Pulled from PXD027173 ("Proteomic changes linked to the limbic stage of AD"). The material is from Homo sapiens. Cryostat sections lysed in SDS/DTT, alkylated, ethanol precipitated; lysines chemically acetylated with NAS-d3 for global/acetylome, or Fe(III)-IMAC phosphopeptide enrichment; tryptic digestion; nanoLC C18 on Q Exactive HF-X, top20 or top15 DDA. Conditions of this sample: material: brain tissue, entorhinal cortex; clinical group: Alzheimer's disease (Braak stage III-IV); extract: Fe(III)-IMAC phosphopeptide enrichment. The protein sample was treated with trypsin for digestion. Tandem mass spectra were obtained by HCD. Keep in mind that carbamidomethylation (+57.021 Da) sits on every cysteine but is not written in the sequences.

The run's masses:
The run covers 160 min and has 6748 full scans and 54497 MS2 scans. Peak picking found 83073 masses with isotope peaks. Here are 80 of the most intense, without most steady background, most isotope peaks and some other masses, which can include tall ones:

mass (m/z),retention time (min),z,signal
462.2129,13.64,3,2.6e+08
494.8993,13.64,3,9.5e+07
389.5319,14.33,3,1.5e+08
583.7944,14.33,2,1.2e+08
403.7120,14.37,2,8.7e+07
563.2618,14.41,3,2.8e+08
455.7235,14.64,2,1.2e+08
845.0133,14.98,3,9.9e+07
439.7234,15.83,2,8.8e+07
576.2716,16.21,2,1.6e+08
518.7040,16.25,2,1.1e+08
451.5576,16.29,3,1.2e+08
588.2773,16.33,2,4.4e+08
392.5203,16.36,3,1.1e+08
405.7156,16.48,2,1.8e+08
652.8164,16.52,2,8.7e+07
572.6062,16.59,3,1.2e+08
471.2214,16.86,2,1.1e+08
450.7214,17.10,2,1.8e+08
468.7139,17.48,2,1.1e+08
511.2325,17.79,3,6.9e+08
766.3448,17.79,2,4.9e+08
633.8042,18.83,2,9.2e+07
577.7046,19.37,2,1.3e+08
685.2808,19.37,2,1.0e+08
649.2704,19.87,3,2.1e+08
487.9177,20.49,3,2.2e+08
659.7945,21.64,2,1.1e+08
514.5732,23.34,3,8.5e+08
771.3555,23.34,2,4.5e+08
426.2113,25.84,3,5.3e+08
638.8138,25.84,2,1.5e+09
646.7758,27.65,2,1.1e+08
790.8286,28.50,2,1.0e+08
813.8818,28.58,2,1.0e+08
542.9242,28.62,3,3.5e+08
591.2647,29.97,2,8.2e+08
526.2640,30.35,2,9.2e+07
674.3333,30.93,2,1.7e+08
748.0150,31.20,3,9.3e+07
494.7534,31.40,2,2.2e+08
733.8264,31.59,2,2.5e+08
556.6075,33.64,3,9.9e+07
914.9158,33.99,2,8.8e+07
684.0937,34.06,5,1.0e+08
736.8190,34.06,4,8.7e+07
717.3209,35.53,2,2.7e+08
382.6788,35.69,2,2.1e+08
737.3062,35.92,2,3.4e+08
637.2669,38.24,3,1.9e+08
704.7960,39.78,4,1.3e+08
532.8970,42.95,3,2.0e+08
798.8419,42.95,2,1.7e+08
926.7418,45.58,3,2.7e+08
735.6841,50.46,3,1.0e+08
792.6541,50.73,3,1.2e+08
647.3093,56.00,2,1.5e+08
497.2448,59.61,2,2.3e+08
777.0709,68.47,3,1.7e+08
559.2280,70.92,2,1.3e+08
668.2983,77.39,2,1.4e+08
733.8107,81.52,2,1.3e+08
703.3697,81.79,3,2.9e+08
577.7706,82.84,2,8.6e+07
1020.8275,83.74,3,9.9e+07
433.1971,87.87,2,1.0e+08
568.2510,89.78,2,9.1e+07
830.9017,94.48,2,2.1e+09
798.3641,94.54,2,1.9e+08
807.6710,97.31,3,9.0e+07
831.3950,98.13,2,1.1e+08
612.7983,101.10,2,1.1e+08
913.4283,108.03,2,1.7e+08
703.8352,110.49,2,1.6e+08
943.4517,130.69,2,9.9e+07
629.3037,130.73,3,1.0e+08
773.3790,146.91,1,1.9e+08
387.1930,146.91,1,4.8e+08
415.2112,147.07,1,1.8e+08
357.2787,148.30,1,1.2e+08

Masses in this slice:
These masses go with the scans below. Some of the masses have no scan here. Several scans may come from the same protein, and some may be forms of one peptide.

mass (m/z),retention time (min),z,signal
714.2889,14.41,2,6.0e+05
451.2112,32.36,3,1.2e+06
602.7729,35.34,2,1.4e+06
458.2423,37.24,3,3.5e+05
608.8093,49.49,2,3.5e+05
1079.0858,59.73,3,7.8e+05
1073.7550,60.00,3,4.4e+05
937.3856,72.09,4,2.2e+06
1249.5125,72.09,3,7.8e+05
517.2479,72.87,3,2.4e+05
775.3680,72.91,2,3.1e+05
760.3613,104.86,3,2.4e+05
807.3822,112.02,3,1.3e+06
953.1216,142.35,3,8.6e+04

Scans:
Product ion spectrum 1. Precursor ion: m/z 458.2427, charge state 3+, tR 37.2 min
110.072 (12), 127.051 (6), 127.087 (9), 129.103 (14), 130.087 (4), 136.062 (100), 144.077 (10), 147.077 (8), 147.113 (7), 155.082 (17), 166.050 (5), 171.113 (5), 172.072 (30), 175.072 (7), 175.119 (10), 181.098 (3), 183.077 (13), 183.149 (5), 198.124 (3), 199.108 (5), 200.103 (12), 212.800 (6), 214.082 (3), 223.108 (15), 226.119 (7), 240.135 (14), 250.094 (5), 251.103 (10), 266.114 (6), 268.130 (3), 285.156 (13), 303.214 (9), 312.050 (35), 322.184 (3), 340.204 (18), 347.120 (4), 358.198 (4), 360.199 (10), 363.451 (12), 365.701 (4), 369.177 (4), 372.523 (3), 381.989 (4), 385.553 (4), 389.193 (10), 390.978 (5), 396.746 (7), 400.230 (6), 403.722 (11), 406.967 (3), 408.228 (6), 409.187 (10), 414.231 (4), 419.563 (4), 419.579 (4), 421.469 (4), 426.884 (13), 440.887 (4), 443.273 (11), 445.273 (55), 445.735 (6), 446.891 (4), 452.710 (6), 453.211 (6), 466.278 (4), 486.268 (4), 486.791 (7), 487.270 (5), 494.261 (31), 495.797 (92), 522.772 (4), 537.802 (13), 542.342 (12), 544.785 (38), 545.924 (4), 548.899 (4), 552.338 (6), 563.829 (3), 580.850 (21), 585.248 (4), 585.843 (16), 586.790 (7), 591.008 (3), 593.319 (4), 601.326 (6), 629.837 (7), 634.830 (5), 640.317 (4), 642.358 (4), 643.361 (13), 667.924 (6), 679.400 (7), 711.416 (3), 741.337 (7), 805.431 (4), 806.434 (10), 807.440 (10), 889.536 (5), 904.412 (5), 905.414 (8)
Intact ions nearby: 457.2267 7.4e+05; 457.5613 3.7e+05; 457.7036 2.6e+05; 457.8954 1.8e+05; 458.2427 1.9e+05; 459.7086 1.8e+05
Ranked matches:
1. NGITPLHVAS[+79.9663]KR	99%
Source protein: Ankyrin-2 (ANK2, Q01484)
Fragment assignments: 495.797 y9-H3PO4++, 445.273 y8-H3PO4++, 544.785 y9++, 494.261 y8++, 172.072 b2, 580.850 y11-H3PO4++, 340.204 y6-H3PO4++, 285.156 b3, 542.342 y5-H3PO4, 110.072 H immonium, 443.273 y4-H3PO4, 175.119 y1, 389.193 y6++, 144.077 a2, 303.214 y2, 629.837 y11++, 679.400 y6-H3PO4, 396.746 y7-H3PO4++, 552.338 y10-H3PO4++, 445.735 y7++, 601.326 y10++, 408.228 b8-NH3++, 171.113 int GI, 199.108 int TP, 889.536 y8-H3PO4, 358.198 b7-H2O++, 640.317 y5, 369.177 b4-NH3, 181.098 int TP-H2O, 268.130 b3-NH3

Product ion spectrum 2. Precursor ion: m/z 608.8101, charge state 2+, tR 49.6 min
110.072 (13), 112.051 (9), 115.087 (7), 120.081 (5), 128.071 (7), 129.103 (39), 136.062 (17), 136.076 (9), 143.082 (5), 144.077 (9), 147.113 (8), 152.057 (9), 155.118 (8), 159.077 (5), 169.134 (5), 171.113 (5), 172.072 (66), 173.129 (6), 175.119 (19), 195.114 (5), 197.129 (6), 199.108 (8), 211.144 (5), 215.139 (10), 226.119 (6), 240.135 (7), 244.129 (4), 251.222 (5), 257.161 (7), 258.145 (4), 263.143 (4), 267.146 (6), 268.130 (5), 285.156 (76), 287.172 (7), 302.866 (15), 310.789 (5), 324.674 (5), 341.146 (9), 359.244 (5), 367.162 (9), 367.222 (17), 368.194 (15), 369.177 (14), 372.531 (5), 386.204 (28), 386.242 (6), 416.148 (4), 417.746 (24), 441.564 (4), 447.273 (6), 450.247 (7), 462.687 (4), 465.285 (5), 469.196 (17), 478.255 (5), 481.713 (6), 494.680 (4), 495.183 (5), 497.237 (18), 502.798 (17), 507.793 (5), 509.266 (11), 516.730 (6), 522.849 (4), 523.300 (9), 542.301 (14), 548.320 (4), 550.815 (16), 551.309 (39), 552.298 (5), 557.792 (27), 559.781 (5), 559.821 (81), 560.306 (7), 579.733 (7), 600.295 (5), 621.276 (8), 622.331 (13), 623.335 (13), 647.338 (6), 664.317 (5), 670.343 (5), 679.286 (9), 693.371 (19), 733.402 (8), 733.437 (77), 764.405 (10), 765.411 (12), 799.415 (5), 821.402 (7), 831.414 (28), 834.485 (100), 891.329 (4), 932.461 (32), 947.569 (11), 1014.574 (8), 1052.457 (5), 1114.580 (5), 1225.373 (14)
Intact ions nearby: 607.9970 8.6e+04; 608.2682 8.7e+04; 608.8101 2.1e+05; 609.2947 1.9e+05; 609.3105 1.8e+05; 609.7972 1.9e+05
Compared with scan 1, this peptide measures about 156.10 Da lighter. Recurring here: scan 1's b2 and b3. Moved by the same mass: that scan's y2 to 147.113 (y1 here).
Ranked matches:
1. NGITPLHVAS[+79.9663]K	99%
Source protein: Ankyrin-2 (ANK2, Q01484)
Fragment assignments: 834.485 y8-H3PO4, 559.821 prec-H3PO4++, 733.437 y7-H3PO4, 285.156 b3, 172.072 b2, 129.103 y1-H2O, 932.461 y8, 386.204 b4, 831.414 y7, 417.746 y8-H3PO4++, 367.222 y7-H3PO4++, 502.798 y10-H3PO4++, 368.194 b4-H2O, 369.177 b4-NH3, 110.072 H immonium, 947.569 y9-H3PO4, 215.139 int IT, 523.300 y5-H3PO4, 144.077 a2, 621.276 y5, 733.402 b7, 199.108 int TP, 147.113 y1, 257.161 a3, 287.172 y3-H3PO4, 386.242 y4-H3PO4, 447.273 int PLHV, 267.146 b3-H2O, 197.129 int IT-H2O, 211.144 int PL, 171.113 int GI, 268.130 b3-NH3, 600.295 prec-NH3++

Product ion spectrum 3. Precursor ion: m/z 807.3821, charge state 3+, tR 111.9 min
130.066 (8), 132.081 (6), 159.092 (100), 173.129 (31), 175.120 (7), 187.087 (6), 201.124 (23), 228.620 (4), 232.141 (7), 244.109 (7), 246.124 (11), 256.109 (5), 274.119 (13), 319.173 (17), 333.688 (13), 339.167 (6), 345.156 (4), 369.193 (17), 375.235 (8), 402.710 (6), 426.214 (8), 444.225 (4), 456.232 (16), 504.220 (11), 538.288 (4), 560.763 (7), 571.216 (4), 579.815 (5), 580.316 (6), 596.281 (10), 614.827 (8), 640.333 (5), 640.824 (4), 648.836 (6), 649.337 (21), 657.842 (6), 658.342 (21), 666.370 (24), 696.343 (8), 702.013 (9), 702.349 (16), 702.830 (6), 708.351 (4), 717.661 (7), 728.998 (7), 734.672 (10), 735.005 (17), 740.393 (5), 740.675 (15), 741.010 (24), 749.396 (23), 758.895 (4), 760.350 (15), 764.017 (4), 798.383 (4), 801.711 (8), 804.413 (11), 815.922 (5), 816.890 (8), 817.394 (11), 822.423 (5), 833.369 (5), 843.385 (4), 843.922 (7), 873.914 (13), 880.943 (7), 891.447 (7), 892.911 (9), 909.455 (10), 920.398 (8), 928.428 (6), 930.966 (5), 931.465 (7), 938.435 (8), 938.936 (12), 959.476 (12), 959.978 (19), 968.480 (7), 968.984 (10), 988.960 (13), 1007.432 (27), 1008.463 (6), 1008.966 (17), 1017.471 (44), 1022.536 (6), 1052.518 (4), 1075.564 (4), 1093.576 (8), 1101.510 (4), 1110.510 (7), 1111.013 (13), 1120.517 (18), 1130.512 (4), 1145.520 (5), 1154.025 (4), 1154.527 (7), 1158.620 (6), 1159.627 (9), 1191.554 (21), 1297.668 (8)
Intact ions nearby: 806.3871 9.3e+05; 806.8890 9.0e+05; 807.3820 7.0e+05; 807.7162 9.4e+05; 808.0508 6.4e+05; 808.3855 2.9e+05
Ranked matches:
1. LSWGTENLDNVALSSS[+79.9663]PIHSGR	95%
Source protein: a variant or close relative of Ankyrin-2 (ANK2, Q01484)
Fragment assignments: 159.092 W immonium, 1017.471 y19++, 173.129 a2, 1007.432 y9, 666.370 y6, 741.010 y20+++ isotope, 201.124 b2, 649.337 y6-NH3, 1191.554 y11, 1120.517 y10, 319.173 y3, 369.193 b3-H2O, 1008.966 y19-NH3++, 456.232 y4, 740.675 y20+++, 760.350 y14++, 333.688 y6++, 988.960 y18++, 274.119 int SW, 873.914 y16++, 1111.013 y20++ isotope, 938.936 y17++ isotope, 246.124 int SW-CO, 504.220 y9++, 817.394 y15++ isotope, 909.455 y9-H3PO4, 968.984 y19-H3PO4++ isotope, 596.281 y11++, 920.398 y8, 1093.576 y11-H3PO4, 801.711 prec-NH3+++, 938.435 y17++, 816.890 y15++, 426.214 b4-H2O, 1110.510 y20++, 560.763 y10++, 232.141 y2, 175.120 y1, 1154.527 y21++ isotope, 968.480 y19-H3PO4++, 244.109 int WG, 1022.536 y10-H3PO4, 1008.463 y19-H2O++, 702.830 y13++, 822.423 y8-H3PO4, 833.369 y7, 256.109 int SW-H2O, 1145.520 y21-NH3++, 228.620 y4++, 1101.510 y20-H2O++, 1154.025 y21++, 444.225 b4, 345.156 int WGT, 1130.512 b10

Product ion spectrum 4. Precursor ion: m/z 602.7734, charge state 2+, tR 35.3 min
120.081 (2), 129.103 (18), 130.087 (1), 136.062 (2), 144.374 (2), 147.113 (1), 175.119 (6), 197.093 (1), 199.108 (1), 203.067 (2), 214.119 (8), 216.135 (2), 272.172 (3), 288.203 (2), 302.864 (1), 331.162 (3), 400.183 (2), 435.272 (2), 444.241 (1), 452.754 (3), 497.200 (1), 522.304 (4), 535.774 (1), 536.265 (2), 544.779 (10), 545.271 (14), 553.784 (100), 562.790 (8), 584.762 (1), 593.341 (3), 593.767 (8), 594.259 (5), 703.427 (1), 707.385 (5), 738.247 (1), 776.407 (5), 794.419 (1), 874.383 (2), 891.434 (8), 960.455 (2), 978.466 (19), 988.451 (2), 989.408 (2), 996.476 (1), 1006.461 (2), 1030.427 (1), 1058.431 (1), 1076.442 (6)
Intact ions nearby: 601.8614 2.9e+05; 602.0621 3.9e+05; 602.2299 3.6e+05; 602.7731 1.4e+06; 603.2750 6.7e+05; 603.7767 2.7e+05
Ranked matches:
1. KSDS[+79.9663]NASFLR	99%
Source protein: Ankyrin-2 (ANK2, Q01484)
Fragment assignments: 553.784 prec-H3PO4++, 978.466 y9-H3PO4, 593.767 prec-H2O++, 891.434 y8-H3PO4, 175.119 y1, 1076.442 y9, 594.259 prec-NH3++, 707.385 y6, 776.407 y7-H3PO4, 522.304 y4, 331.162 b3, 593.341 y5, 216.135 b2, 400.183 b4-H3PO4, 874.383 y7, 288.203 y2, 989.408 y8, 203.067 int SD, 435.272 y3, 120.081 F immonium, 1030.427 b9, 199.108 b2-NH3, 1058.431 y9-H2O

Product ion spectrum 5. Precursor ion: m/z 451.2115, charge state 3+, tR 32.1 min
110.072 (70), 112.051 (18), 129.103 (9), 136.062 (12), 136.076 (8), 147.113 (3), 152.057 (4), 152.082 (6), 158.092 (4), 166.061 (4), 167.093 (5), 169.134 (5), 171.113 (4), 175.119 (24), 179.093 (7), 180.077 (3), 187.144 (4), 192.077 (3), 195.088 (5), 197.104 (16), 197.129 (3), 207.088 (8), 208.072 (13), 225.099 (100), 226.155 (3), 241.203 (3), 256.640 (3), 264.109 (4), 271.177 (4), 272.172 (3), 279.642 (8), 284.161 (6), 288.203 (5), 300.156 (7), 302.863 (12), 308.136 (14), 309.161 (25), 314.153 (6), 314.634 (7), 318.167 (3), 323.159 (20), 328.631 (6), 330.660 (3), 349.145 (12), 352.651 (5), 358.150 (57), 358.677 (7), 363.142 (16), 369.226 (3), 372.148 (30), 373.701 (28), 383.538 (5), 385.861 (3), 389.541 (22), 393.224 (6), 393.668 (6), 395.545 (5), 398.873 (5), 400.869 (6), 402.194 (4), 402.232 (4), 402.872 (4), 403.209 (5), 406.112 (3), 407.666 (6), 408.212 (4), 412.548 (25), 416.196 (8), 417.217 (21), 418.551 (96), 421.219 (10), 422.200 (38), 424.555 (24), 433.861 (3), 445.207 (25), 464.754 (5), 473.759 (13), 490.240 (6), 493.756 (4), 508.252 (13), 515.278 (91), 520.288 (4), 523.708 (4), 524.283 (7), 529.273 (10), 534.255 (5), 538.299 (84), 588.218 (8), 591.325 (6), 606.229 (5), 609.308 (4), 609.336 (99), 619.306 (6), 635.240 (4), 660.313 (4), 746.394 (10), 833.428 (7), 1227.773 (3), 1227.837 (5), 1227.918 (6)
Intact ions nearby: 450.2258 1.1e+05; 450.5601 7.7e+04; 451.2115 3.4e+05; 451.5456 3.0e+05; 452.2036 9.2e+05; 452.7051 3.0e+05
Ranked matches:
1. SHT[+79.9663]LSHASYLR	99%
Source protein: Ankyrin-2 (ANK2, Q01484)
Fragment assignments: 225.099 b2, 609.336 y5, 418.551 prec-H3PO4+++, 515.278 y9-H3PO4++, 538.299 y4, 110.072 H immonium, 422.200 y10+++, 372.148 b6++, 373.701 y6++, 445.207 prec-H2O+++, 175.119 y1, 417.217 y7++, 323.159 b6-H3PO4++, 197.104 a2, 363.142 b6-H2O++, 308.136 b3-H3PO4, 508.252 b5-H3PO4, 473.759 y8++, 746.394 y6, 421.219 b4-H3PO4, 136.076 Y immonium, 588.218 b5-H2O, 207.088 b2-H2O, 358.677 b7-H3PO4++, 833.428 y7, 591.325 y5-H2O, 407.666 b7++, 606.229 b5, 288.203 y2, 464.754 y8-H2O++, 158.092 y1-NH3, 520.288 y4-H2O, 271.177 y2-NH3, 408.212 y7-H2O++, 523.708 b9-H2O++, 402.194 b8-H3PO4++, 406.112 b3

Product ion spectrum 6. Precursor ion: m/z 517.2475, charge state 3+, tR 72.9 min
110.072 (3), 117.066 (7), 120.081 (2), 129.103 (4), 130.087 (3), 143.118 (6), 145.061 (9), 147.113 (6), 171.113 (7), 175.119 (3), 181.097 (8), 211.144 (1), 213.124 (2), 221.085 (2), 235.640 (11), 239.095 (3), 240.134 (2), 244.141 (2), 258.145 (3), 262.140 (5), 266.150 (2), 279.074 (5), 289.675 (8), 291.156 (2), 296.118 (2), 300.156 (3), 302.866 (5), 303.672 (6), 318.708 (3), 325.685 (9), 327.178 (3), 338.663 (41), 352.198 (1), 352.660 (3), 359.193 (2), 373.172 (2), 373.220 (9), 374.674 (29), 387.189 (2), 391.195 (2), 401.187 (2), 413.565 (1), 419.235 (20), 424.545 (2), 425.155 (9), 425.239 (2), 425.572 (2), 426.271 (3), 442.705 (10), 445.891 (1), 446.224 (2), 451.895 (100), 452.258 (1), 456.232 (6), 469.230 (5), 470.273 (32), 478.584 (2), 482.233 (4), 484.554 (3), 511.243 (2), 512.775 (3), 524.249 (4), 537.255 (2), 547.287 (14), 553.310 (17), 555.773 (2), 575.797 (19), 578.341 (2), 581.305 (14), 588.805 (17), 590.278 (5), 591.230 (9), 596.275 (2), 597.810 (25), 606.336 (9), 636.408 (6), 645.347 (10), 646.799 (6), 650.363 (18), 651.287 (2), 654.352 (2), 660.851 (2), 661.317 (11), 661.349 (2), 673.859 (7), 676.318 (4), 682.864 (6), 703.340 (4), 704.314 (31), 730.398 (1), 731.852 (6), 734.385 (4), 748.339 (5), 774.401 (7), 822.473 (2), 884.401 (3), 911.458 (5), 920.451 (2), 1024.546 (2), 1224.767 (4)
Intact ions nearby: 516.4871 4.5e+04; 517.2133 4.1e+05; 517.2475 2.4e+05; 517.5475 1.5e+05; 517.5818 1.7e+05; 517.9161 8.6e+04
Ranked matches:
1. SGLTS[+79.9663]LHLAAQEDK	99%
Source protein: Ankyrin-2 (ANK2, Q01484)
Fragment assignments: 597.810 y11-H3PO4++, 547.287 y10-H3PO4++, 661.317 y6, 145.061 b2, 117.066 a2, 774.401 y7, 456.232 y8++, 646.799 y11++, 147.113 y1, 731.852 y13++, 682.864 y13-H3PO4++, 590.278 y5, 911.458 y8, 262.140 y2, 469.230 y12+++, 129.103 y1-H2O, 703.340 y12++, 110.072 H immonium, 512.775 y9++, 130.087 y1-NH3, 258.145 b3, 1024.546 y9, 596.275 y10++, 654.352 y12-H3PO4++, 511.243 prec-H2O+++, 240.134 b3-H2O, 373.172 y3-H2O, 359.193 b4

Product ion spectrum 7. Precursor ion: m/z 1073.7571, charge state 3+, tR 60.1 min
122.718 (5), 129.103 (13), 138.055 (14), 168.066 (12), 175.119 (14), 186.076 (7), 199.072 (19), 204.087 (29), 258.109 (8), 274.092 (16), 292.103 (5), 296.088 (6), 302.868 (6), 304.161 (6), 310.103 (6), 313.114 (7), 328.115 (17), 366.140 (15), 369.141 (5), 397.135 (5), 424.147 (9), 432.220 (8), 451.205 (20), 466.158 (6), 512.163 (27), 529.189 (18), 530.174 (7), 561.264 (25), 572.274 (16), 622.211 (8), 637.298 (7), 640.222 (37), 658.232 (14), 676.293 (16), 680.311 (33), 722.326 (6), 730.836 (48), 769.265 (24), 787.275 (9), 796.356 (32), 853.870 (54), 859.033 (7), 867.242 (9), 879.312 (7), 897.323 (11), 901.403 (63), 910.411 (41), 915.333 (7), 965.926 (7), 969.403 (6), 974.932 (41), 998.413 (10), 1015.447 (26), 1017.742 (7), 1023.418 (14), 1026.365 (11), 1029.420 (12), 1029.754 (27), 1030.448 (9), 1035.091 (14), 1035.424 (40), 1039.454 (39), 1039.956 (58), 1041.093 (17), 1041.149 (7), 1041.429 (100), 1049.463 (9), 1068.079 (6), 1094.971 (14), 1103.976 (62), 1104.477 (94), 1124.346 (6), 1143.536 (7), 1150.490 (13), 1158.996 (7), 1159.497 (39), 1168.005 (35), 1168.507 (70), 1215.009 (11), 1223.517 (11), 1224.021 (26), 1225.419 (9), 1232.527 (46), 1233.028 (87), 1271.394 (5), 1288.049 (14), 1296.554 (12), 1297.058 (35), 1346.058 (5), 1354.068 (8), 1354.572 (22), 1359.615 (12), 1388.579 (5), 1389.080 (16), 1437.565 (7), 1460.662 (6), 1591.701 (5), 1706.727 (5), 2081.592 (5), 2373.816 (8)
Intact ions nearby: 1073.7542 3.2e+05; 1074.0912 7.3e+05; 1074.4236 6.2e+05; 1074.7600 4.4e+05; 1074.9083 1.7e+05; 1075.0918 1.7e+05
Ranked matches:
1. ESES[+79.9663]DQEQEEEIDMTSEKNPQDEQER	80%
2. ES[+79.9663]ESDQEQEEEIDMTSEKNPQDEQER	20%
Too few site-determining ions to place the modification firmly.
Source protein: a variant or close relative of Ankyrin-2 (ANK2, Q01484)
Fragment assignments for the leading candidate: 1104.477 y18++ isotope, 1233.028 y20++ isotope, 1168.507 y19++ isotope, 901.403 y7, 1103.976 y18++, 1039.956 y17++ isotope, 853.870 y14++, 730.836 y12++, 1232.527 y20++, 910.411 y15++, 974.932 y16++, 1039.454 y17++, 1159.497 y19-NH3++, 1168.005 y19++, 1297.058 y21++ isotope, 680.311 y11++, 796.356 y13++, 1015.447 y8, 1224.021 y20-NH3++, 561.264 y4, 1354.572 y22++ isotope, 451.205 y7++, 199.072 b2-H2O, 328.115 b3-H2O, 1041.093 prec-H3PO4+++, 572.274 y9++, 1389.080 y23-H3PO4++ isotope, 676.293 y5, 1288.049 y21-NH3++, 175.119 y1, 1094.971 y18-H2O++, 658.232 b6-H3PO4, 1296.554 y21++, 1359.615 y11, 998.413 y8-NH3, 867.242 b7-H2O, 1030.448 y17-H2O++, 787.275 b7-H3PO4, 258.109 int QE, 1354.068 y22++, 432.220 y3, 1437.565 y23++, 915.333 b8-H3PO4, 1158.996 y19-H2O++, 1143.536 y9, 965.926 y16-H2O++, 530.174 b5-H3PO4, 1124.346 b9-H2O, 1068.079 prec-NH3+++, 722.326 y12-NH3++, 304.161 y2, 1460.662 y12, 1388.579 y23-H3PO4++, 1271.394 b10, 1591.701 y13, 1706.727 y14

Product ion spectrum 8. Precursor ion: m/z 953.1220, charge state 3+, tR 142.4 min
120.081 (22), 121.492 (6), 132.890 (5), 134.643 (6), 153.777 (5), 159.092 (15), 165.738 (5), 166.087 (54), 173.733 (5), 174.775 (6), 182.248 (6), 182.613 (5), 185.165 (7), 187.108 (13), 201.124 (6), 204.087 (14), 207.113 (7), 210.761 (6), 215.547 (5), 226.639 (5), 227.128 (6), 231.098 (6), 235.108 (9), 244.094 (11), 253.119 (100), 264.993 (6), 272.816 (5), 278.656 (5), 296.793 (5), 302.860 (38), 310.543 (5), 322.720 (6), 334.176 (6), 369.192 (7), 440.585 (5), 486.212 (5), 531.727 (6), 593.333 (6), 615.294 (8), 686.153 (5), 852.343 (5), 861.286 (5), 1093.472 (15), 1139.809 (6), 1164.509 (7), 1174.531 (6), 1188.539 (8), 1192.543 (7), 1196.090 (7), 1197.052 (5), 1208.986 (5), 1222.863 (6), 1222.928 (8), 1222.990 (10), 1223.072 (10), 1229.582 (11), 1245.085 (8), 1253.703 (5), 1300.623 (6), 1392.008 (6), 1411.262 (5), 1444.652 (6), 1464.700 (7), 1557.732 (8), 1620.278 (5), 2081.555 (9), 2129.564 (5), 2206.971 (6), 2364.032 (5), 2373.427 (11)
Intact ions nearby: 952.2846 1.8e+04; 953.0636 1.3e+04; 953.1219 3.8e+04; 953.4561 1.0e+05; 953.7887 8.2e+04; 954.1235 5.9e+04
Ranked matches:
1. LSWGTENLDNVALSSS[+79.9663]PIHSGFLVSF	65%
2. LSWGTENLDNVALSS[+79.9663]SPIHSGFLVSF	15%
3. LSWGTENLDNVALS[+79.9663]SSPIHSGFLVSF	5%
4. LSWGTENLDNVALSSSPIHS[+79.9663]GFLVSF	5%
Too few site-determining ions to place the modification firmly.
Source protein: Ankyrin-2 (ANK2, Q01484)
Fragment assignments for the leading candidate: 253.119 y2, 166.087 y1, 120.081 F immonium, 159.092 W immonium, 187.108 int VS, 1229.582 b11, 244.094 int EN, 235.108 y2-H2O, 1557.732 y14, 1188.539 b22-NH3++, 1245.085 b23-NH3++, 369.192 b3-H2O, 1444.652 y13, 231.098 int TE, 1300.623 b12, 334.176 y3-H2O, 201.124 b2, 1197.052 b22++

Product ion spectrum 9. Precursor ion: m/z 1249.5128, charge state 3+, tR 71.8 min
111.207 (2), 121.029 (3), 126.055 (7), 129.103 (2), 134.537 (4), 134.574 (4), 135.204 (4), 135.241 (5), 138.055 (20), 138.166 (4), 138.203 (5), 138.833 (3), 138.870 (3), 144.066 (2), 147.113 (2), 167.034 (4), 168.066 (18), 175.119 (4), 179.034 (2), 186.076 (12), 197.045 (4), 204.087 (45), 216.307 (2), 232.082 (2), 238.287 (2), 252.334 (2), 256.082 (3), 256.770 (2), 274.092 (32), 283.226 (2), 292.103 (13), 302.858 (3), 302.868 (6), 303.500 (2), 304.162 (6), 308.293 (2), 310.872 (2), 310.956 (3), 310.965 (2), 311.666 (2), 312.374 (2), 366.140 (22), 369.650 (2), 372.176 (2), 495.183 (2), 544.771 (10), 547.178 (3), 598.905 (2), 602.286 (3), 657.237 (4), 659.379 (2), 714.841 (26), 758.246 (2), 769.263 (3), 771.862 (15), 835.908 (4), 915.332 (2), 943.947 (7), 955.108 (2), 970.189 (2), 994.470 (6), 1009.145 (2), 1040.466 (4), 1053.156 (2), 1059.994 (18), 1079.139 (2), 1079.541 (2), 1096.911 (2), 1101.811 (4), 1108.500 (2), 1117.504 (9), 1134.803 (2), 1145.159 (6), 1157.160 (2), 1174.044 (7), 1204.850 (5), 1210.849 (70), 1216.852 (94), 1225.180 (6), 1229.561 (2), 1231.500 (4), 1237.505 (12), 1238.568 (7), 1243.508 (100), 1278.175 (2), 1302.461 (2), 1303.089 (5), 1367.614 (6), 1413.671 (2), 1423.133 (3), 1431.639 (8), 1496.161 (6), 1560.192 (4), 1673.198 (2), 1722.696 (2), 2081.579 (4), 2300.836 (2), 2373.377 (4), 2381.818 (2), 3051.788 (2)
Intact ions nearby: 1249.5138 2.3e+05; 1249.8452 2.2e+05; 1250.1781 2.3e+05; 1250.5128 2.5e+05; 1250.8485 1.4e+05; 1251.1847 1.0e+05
Ranked matches:
1. ES[+79.9663]ESDQEQEEEIDMTSEKNPQDEQERIEER	50%
2. ESES[+79.9663]DQEQEEEIDMTSEKNPQDEQERIEER	45%
Too few site-determining ions to place the modification firmly.
Source protein: a variant or close relative of Ankyrin-2 (ANK2, Q01484)
Fragment assignments for the leading candidate: 1243.508 prec-H2O+++, 1216.852 prec-H3PO4+++, 714.841 y11++, 1059.994 y17++, 771.862 y12++, 544.771 y8++, 1117.504 y18++, 1431.639 y23++, 1238.568 y20++, 1174.044 y19++, 943.947 y15++, 304.162 y2, 994.470 y16++, 1496.161 y24++, 1367.614 y22++, 1303.089 y21++, 1560.192 y25++, 835.908 y13++, 175.119 y1, 1423.133 y23-NH3++, 602.286 y9++, 1673.198 b28-H3PO4++, 2300.836 b19-H2O, 1229.561 y20-H2O++, 1108.500 y18-H2O++, 1302.461 b11-H3PO4, 372.176 int EEI, 915.332 b8-H3PO4

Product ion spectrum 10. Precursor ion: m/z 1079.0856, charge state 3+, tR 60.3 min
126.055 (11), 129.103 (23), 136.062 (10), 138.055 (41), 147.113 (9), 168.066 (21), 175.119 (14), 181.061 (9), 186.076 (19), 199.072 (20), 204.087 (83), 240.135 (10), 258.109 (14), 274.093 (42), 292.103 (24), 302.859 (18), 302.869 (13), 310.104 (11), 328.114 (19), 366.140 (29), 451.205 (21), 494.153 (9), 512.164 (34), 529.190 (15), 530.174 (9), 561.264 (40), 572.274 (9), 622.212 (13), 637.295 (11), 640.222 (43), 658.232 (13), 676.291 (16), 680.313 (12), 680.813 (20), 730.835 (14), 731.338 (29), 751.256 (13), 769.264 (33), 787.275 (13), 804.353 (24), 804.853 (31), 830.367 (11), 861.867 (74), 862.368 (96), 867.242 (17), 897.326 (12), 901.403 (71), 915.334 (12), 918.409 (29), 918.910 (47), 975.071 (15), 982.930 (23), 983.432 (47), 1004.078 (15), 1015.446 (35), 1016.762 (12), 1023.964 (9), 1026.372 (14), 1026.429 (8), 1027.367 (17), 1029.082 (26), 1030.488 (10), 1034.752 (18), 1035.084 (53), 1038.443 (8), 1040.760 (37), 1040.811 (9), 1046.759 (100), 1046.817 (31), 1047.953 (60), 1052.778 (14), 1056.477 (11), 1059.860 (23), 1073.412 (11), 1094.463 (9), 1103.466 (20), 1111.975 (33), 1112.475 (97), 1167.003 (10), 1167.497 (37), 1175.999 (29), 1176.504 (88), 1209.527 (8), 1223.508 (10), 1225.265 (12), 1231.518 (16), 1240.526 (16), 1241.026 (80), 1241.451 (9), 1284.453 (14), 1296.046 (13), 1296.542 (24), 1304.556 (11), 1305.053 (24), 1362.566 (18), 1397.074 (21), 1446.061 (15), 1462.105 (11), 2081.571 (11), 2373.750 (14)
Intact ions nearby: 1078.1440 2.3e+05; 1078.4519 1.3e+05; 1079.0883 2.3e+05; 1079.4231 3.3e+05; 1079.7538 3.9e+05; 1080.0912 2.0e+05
Ranked matches:
1. ES[+79.9663]ESDQEQEEEIDM[+15.9949]TSEKNPQDEQER	60%
2. ESES[+79.9663]DQEQEEEIDM[+15.9949]TSEKNPQDEQER	40%
Too few site-determining ions to place the modification firmly.
Source protein: a variant or close relative of Ankyrin-2 (ANK2, Q01484)
Fragment assignments for the leading candidate: 862.368 y14++ isotope, 861.867 y14++, 901.403 y7, 918.910 y15++ isotope, 983.432 y16++ isotope, 561.264 y4, 1167.497 y19-NH3++, 1015.446 y8, 1111.975 y18++, 1175.999 y19++, 918.409 y15++, 1296.542 y21-NH3++ isotope, 1305.053 y21++ isotope, 804.353 y6, 982.930 y16++, 1397.074 y23-NH3++, 451.205 y7++, 199.072 b2-H3PO4, 1103.466 y18-NH3++, 328.114 b3-H3PO4, 867.242 b7-H2O, 676.291 y5, 1231.518 y20-H2O++, 1240.526 y20++, 175.119 y1, 730.835 y12++, 787.275 b7-H3PO4, 658.232 b6-H3PO4, 1296.046 y21-NH3++, 680.313 y11++, 915.334 b8-H3PO4, 1304.556 y21++, 1073.412 prec-NH3+++, 1167.003 y19-H2O++, 530.174 b5-H3PO4, 572.274 y9++, 1038.443 y17-H2O++

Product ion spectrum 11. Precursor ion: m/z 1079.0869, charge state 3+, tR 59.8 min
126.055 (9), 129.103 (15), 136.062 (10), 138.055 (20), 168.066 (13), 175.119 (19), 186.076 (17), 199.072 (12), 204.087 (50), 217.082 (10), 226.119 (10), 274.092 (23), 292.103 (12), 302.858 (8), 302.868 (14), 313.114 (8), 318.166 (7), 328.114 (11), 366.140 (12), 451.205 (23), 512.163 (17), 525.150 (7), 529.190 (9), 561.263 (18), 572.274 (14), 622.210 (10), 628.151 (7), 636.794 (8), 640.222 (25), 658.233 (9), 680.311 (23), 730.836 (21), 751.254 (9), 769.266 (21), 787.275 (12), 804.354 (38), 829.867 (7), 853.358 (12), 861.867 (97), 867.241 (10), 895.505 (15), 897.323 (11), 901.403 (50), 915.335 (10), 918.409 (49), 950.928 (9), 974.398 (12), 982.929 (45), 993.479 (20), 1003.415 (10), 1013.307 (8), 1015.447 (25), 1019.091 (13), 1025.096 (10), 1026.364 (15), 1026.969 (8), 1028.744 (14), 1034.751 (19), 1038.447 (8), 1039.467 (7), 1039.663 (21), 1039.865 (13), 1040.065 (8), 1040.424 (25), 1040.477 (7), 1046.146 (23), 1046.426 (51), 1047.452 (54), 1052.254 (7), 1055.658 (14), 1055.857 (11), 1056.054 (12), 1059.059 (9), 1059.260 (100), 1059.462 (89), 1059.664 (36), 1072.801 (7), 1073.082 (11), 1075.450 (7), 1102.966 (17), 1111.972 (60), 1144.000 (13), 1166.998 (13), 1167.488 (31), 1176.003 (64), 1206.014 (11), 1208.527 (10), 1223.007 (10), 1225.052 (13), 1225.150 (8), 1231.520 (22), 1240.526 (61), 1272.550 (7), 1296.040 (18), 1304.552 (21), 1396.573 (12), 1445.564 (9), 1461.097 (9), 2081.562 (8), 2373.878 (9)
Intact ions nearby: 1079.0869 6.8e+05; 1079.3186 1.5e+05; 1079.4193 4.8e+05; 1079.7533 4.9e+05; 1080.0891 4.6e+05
Ranked matches:
1. ESES[+79.9663]DQEQEEEIDM[+15.9949]TSEKNPQDEQER	99%
Source protein: a variant or close relative of Ankyrin-2 (ANK2, Q01484)
Fragment assignments: 861.867 y14++, 1176.003 y19++, 1240.526 y20++, 1111.972 y18++, 1047.452 y17++, 1046.426 prec-H3PO4+++, 901.403 y7, 918.409 y15++, 982.929 y16++, 804.354 y6, 1167.488 y19-NH3++, 1015.447 y8, 680.311 y11++, 451.205 y7++, 1231.520 y20-H2O++, 730.836 y12++, 1304.552 y21++, 175.119 y1, 1296.040 y21-NH3++, 561.263 y4, 1102.966 y18-H2O++, 572.274 y9++, 1144.000 y19-CH4SO++, 1166.998 y19-H2O++, 853.358 y14-NH3++, 1396.573 y23-H3PO4++, 787.275 b7-H3PO4, 199.072 b2-H2O, 328.114 b3-H2O, 1073.082 prec-H2O+++, 217.082 b2, 226.119 int PQ, 867.241 b7-H2O, 1208.527 y20-CH4SO++, 915.335 b8-H3PO4, 1461.097 y24-H3PO4++, 950.928 y16-CH4SO++, 658.233 b6-H3PO4, 1445.564 y23++, 636.794 y10++, 1038.447 y17-H2O++, 1013.307 b8, 1272.550 y21-CH4SO++, 829.867 y14-CH4SO++, 628.151 b5

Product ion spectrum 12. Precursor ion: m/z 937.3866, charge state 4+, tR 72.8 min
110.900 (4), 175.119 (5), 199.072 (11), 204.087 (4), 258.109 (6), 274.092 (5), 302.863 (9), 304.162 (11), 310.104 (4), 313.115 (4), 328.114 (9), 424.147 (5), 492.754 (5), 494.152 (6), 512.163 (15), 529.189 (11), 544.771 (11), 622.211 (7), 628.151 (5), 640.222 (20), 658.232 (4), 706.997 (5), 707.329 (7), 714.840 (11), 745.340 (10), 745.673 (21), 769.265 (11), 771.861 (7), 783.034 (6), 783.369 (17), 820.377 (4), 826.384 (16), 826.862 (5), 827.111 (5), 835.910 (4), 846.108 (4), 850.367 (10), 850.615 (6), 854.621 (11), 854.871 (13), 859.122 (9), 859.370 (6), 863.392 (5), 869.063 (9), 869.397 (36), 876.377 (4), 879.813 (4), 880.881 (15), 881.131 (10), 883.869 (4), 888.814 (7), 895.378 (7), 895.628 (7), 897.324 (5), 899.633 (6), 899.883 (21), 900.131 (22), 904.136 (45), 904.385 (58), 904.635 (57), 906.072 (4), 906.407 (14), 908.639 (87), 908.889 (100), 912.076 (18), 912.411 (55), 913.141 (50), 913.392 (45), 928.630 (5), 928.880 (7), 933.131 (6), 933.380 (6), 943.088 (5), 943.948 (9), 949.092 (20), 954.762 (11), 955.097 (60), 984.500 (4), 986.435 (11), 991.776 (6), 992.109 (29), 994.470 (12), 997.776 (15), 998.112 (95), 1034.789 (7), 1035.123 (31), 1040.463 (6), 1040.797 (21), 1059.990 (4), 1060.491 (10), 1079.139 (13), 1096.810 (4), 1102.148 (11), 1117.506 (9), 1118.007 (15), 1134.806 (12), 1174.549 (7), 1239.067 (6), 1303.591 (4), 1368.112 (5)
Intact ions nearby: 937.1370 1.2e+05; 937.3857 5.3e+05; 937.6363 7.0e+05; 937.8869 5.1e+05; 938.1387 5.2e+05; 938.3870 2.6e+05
Compared with scan 11, this peptide measures about 511.28 Da heavier. Recurring here: scan 11's b5 and y1. Moved by the same mass, divided by the ion's charge: scan 11's y14++ to 1117.506 (y18++ here).
Ranked matches:
1. ES[+79.9663]ESDQEQEEEIDMTSEKNPQDEQERIEER	55%
2. ESES[+79.9663]DQEQEEEIDMTSEKNPQDEQERIEER	35%
Too few site-determining ions to place the modification firmly.
Source protein: a variant or close relative of Ankyrin-2 (ANK2, Q01484)
Fragment assignments for the leading candidate: 912.411 y22+++ isotope, 745.673 y18+++ isotope, 1040.797 y25+++ isotope, 912.076 y22+++, 783.369 y19+++ isotope, 1118.007 y18++ isotope, 997.776 y24+++, 994.470 y16++, 199.072 b2-H3PO4, 304.162 y2, 714.840 y11++, 954.762 y23+++, 544.771 y8++, 745.340 y18+++, 1060.491 y17++ isotope, 943.948 y15++, 869.063 y21+++, 328.114 b3-H3PO4, 1117.506 y18++, 707.329 y17+++ isotope, 771.861 y12++, 783.034 y19+++, 1040.463 y25+++, 933.380 prec-NH3++++ isotope, 933.131 prec-NH3++++, 175.119 y1, 628.151 b5, 706.997 y17+++, 658.232 b6-H3PO4, 1059.990 y17++, 835.910 y13++

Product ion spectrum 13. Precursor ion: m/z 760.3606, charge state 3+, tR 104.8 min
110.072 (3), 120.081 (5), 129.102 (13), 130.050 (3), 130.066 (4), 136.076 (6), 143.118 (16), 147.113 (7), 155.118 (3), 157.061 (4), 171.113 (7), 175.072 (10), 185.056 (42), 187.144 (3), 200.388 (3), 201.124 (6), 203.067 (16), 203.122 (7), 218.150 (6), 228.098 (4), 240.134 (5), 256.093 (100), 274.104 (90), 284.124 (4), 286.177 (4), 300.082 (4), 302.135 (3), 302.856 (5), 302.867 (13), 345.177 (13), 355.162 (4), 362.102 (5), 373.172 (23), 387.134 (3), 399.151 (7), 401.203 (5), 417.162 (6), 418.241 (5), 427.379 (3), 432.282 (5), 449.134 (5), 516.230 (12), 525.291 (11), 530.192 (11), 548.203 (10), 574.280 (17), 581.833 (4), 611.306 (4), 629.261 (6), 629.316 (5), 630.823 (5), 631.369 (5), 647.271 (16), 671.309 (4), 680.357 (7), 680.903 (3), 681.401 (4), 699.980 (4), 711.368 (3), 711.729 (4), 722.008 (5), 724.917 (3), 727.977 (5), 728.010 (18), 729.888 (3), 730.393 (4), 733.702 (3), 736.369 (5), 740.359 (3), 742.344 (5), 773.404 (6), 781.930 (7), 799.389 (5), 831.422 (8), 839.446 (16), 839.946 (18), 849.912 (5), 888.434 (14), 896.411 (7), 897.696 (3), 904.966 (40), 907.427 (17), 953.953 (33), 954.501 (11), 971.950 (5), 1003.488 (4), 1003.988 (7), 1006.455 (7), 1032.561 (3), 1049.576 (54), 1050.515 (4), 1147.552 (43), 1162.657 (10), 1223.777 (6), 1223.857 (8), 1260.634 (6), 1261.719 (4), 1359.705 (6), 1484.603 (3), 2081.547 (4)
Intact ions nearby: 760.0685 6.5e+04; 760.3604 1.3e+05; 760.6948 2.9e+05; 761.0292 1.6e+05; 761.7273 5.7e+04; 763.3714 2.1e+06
Ranked matches:
1. DSAVMDDSVVIPSHQVS[+79.9663]TLAK	80%
2. DSAVMDDSVVIPS[+79.9663]HQVSTLAK	15%
Too few site-determining ions to place the modification firmly.
Source protein: Ankyrin-2 (ANK2, Q01484)
Fragment assignments for the leading candidate: 256.093 b3-H2O, 274.104 b3, 1049.576 y10-H3PO4, 1147.552 y10, 185.056 b2-H2O, 904.966 y17-H3PO4++, 953.953 y17++, 373.172 b4, 839.946 y16-H3PO4++ isotope, 574.280 y10++, 203.067 b2, 143.118 int AV-CO, 839.446 y16-H3PO4++, 888.434 y16++, 345.177 a4, 129.102 y1-H2O, 525.291 y10-H3PO4++, 954.501 y18-H3PO4++, 1162.657 y11-H3PO4, 175.072 a2, 781.930 y15-H3PO4++, 680.357 y12++, 171.113 int AV, 1003.988 y18++ isotope, 147.113 y1, 417.162 int DDSV, 201.124 y2-NH3, 1260.634 y11, 218.150 y2, 1359.705 y12, 773.404 y14++, 449.134 int MDDS, 401.203 int DSVV, 630.823 y11++, 432.282 y4, 631.369 y12-H3PO4++, 362.102 int MDD, 1003.488 y18++, 286.177 int SVV, 284.124 int DSV-H2O, 730.393 y13++ isotope, 1261.719 y12-H3PO4, 581.833 y11-H3PO4++, 355.162 b4-H2O, 681.401 y13-H3PO4++ isotope, 729.888 y13++, 110.072 H immonium, 680.903 y13-H3PO4++, 302.135 int DSV

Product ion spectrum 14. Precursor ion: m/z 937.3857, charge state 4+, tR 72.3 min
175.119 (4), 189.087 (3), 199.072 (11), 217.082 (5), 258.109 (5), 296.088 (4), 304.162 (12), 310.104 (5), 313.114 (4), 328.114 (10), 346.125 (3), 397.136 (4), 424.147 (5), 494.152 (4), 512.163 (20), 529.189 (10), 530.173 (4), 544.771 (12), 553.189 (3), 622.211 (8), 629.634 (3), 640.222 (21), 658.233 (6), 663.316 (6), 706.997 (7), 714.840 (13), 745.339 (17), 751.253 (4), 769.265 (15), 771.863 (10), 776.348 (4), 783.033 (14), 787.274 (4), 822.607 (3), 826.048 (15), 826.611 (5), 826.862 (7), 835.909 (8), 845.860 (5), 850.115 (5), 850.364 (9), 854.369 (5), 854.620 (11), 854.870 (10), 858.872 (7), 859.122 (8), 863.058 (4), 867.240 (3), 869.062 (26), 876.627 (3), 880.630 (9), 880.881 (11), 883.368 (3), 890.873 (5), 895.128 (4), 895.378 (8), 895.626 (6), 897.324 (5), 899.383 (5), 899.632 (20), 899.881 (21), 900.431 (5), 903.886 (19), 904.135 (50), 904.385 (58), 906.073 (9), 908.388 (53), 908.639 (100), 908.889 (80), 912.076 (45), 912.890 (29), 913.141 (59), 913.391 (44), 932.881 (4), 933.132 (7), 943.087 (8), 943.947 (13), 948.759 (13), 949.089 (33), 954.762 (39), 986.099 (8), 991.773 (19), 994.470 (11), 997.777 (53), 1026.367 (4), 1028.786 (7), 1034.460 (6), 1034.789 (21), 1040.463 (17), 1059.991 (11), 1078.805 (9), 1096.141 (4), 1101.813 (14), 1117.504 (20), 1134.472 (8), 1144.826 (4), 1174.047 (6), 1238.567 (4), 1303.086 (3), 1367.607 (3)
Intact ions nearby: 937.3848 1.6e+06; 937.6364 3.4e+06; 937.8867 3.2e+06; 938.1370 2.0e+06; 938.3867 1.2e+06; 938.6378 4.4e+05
Relative to scan 11, this peptide measures about 511.27 Da heavier. Recurring here: that scan's b2 and y1. Moved by the same mass, divided by the ion's charge: that scan's y14++ to 1117.504 (y18++ here), y15++ to 1174.047 (y19++ here), y16++ to 1238.567 (y20++ here), y17++ to 1303.086 (y21++ here), y18++ to 1367.607 (y22++ here).
Ranked matches:
1. ESES[+79.9663]DQEQEEEIDMTSEKNPQDEQERIEER	98%
Source protein: a variant or close relative of Ankyrin-2 (ANK2, Q01484)
Fragment assignments: 913.141 prec-H3PO4++++ isotope, 997.777 y24+++, 912.076 y22+++, 913.391 prec-H3PO4++++ 2nd isotope, 954.762 y23+++, 912.890 prec-H3PO4++++, 869.062 y21+++, 1117.504 y18++, 745.339 y18+++, 1040.463 y25+++, 826.048 y20+++, 783.033 y19+++, 943.947 y15++, 714.840 y11++, 304.162 y2, 544.771 y8++, 199.072 b2-H2O, 994.470 y16++, 1059.991 y17++, 771.863 y12++, 328.114 b3-H2O, 1078.805 y26+++, 1134.472 y27+++, 835.909 y13++, 933.132 prec-NH3++++, 706.997 y17+++, 1174.047 y19++, 658.233 b6-H3PO4, 663.316 y16+++, 900.431 y14++, 217.082 b2, 787.274 b7-H3PO4, 1238.567 y20++, 175.119 y1, 932.881 prec-H2O++++, 530.173 b5-H3PO4, 867.240 b7-H2O, 189.087 a2, 629.634 y15+++, 1303.086 y21++, 346.125 b3, 883.368 y28++++, 1367.607 y22++

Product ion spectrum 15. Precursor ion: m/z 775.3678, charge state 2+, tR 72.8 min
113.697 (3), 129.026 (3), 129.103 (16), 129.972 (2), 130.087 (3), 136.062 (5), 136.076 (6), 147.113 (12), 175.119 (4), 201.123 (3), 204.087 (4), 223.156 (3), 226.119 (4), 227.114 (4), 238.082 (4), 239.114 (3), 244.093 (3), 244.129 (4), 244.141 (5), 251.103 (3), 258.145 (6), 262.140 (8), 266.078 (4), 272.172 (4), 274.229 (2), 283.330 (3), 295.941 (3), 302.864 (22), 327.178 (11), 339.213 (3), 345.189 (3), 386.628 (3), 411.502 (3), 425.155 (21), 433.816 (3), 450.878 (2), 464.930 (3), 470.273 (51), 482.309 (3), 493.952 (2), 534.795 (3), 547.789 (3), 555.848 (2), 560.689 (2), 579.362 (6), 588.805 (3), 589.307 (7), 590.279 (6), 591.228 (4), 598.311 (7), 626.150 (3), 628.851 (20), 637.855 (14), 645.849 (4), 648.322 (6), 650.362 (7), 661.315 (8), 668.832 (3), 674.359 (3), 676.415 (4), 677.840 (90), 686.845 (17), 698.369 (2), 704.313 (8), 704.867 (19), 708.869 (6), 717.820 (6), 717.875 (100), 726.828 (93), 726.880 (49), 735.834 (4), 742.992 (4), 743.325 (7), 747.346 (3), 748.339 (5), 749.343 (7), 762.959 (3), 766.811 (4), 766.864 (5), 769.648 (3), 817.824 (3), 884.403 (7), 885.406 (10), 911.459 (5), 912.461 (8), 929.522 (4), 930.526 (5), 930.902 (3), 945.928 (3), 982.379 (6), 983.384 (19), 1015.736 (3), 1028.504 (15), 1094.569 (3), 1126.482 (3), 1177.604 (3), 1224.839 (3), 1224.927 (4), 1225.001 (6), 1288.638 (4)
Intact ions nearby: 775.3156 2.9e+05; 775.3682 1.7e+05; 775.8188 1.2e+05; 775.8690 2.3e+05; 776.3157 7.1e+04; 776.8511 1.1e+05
The same neutral mass as scan 6, in a different charge state and at about the same time. Shared peaks include scan 6's b3, y1, y2, y5, y6 and y8.
Ranked matches:
1. SGLTS[+79.9663]LHLAAQEDK	60%
2. SGLT[+79.9663]SLHLAAQEDK	25%
3. another sequence or form	15%
Too few site-determining ions to place the modification firmly.
Source protein: Ankyrin-2 (ANK2, Q01484)
Fragment assignments for the leading candidate: 129.103 y1-H2O, 147.113 y1, 262.140 y2, 661.315 y6, 590.279 y5, 258.145 b3, 911.459 y8, 244.129 y2-H2O, 130.087 y1-NH3

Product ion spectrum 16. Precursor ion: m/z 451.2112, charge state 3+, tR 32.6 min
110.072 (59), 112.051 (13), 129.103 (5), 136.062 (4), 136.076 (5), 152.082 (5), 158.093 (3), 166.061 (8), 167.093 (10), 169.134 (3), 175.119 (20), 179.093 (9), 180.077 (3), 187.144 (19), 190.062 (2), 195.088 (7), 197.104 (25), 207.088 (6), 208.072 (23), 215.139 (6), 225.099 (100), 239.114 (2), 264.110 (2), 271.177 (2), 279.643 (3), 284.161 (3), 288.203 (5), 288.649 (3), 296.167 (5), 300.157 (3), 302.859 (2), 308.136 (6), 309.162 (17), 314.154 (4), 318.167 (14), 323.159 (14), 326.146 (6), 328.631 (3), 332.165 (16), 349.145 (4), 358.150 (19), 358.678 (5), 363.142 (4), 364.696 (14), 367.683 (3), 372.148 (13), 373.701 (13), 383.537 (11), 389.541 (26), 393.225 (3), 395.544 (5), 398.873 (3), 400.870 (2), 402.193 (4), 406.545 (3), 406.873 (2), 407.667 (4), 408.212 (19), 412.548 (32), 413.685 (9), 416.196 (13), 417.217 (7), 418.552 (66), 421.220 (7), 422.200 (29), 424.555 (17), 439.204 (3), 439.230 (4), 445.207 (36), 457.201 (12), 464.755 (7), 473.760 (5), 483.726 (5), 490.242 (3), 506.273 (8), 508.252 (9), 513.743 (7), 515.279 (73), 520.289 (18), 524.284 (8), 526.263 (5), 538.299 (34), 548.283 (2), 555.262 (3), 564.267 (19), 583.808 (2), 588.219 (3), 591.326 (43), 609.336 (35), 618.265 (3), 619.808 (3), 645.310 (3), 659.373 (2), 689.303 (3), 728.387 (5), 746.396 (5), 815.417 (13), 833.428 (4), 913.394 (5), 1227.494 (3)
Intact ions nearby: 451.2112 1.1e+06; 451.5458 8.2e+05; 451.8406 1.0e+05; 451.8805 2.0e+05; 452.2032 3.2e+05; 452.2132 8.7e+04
Same precursor as scan 5. A modification may sit on another residue here, which would move the fragments between the two sites. Recurring here: that scan's b2, y1, y2 and y10+++.
Ranked matches:
1. SHTLSHAS[+79.9663]YLR	85%
2. SHTLS[+79.9663]HASYLR	10%
Too few site-determining ions to place the modification firmly.
Source protein: Ankyrin-2 (ANK2, Q01484)
Fragment assignments for the leading candidate: 225.099 b2, 515.279 y9-H3PO4++, 418.552 prec-H3PO4+++, 110.072 H immonium, 591.326 y5-H3PO4, 445.207 prec-H2O+++, 422.200 y10+++, 197.104 a2, 175.119 y1, 564.267 y9++, 187.144 int TL-CO, 408.212 y7-H3PO4++, 520.289 y4-H3PO4, 332.165 b6++, 323.159 b6-H2O++, 364.696 y6-H3PO4++, 815.417 y7-H3PO4, 457.201 y7++, 508.252 b5-H2O, 413.685 y6++, 421.220 b4-H2O, 464.755 y8-H3PO4++, 513.743 y8++, 326.146 b3, 308.136 b3-H2O, 215.139 int TL, 207.088 b2-H2O, 526.263 b5, 288.203 y2, 296.167 y5-H3PO4++, 136.076 Y immonium, 913.394 y7, 358.678 b7-H2O++, 728.387 y6-H3PO4, 483.726 b9-H3PO4++, 439.230 b4, 402.193 b8-H3PO4++, 555.262 y9-H2O++, 689.303 y5, 618.265 y4, 158.093 y1-NH3, 367.683 b7++, 645.310 b6-H2O, 583.808 y10-H3PO4++, 271.177 y2-NH3, 239.114 int HT

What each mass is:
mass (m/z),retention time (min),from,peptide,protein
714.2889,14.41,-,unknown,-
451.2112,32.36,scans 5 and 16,SHT[+79.9663]LSHASYLR,ANK2
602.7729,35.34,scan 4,KSDS[+79.9663]NASFLR,ANK2
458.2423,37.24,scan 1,NGITPLHVAS[+79.9663]KR,ANK2
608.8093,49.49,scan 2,NGITPLHVAS[+79.9663]K,ANK2
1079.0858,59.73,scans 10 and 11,ESES[+79.9663]DQEQEEEIDM[+15.9949]TSEKNPQDEQER,a variant or close relative of ANK2
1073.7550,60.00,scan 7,ESES[+79.9663]DQEQEEEIDMTSEKNPQDEQER (site uncertain),a variant or close relative of ANK2
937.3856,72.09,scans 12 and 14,ESES[+79.9663]DQEQEEEIDMTSEKNPQDEQERIEER,a variant or close relative of ANK2
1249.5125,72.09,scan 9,ES[+79.9663]ESDQEQEEEIDMTSEKNPQDEQERIEER (site uncertain),a variant or close relative of ANK2
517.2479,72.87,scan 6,SGLTS[+79.9663]LHLAAQEDK,ANK2
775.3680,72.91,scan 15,SGLTS[+79.9663]LHLAAQEDK (site uncertain),ANK2
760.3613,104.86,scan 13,DSAVMDDSVVIPSHQVS[+79.9663]TLAK (site uncertain),ANK2
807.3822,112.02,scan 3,LSWGTENLDNVALSSS[+79.9663]PIHSGR,a variant or close relative of ANK2
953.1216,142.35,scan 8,LSWGTENLDNVALSSS[+79.9663]PIHSGFLVSF (site uncertain),ANK2

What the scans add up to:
- Scans 1, 2, 3, 4, 5, 6, 7, 8, 9, 10, 11, 12, 13, 14, 15 and 16: 10 peptides of Ankyrin-2 (ANK2, Q01484) or of its close relatives.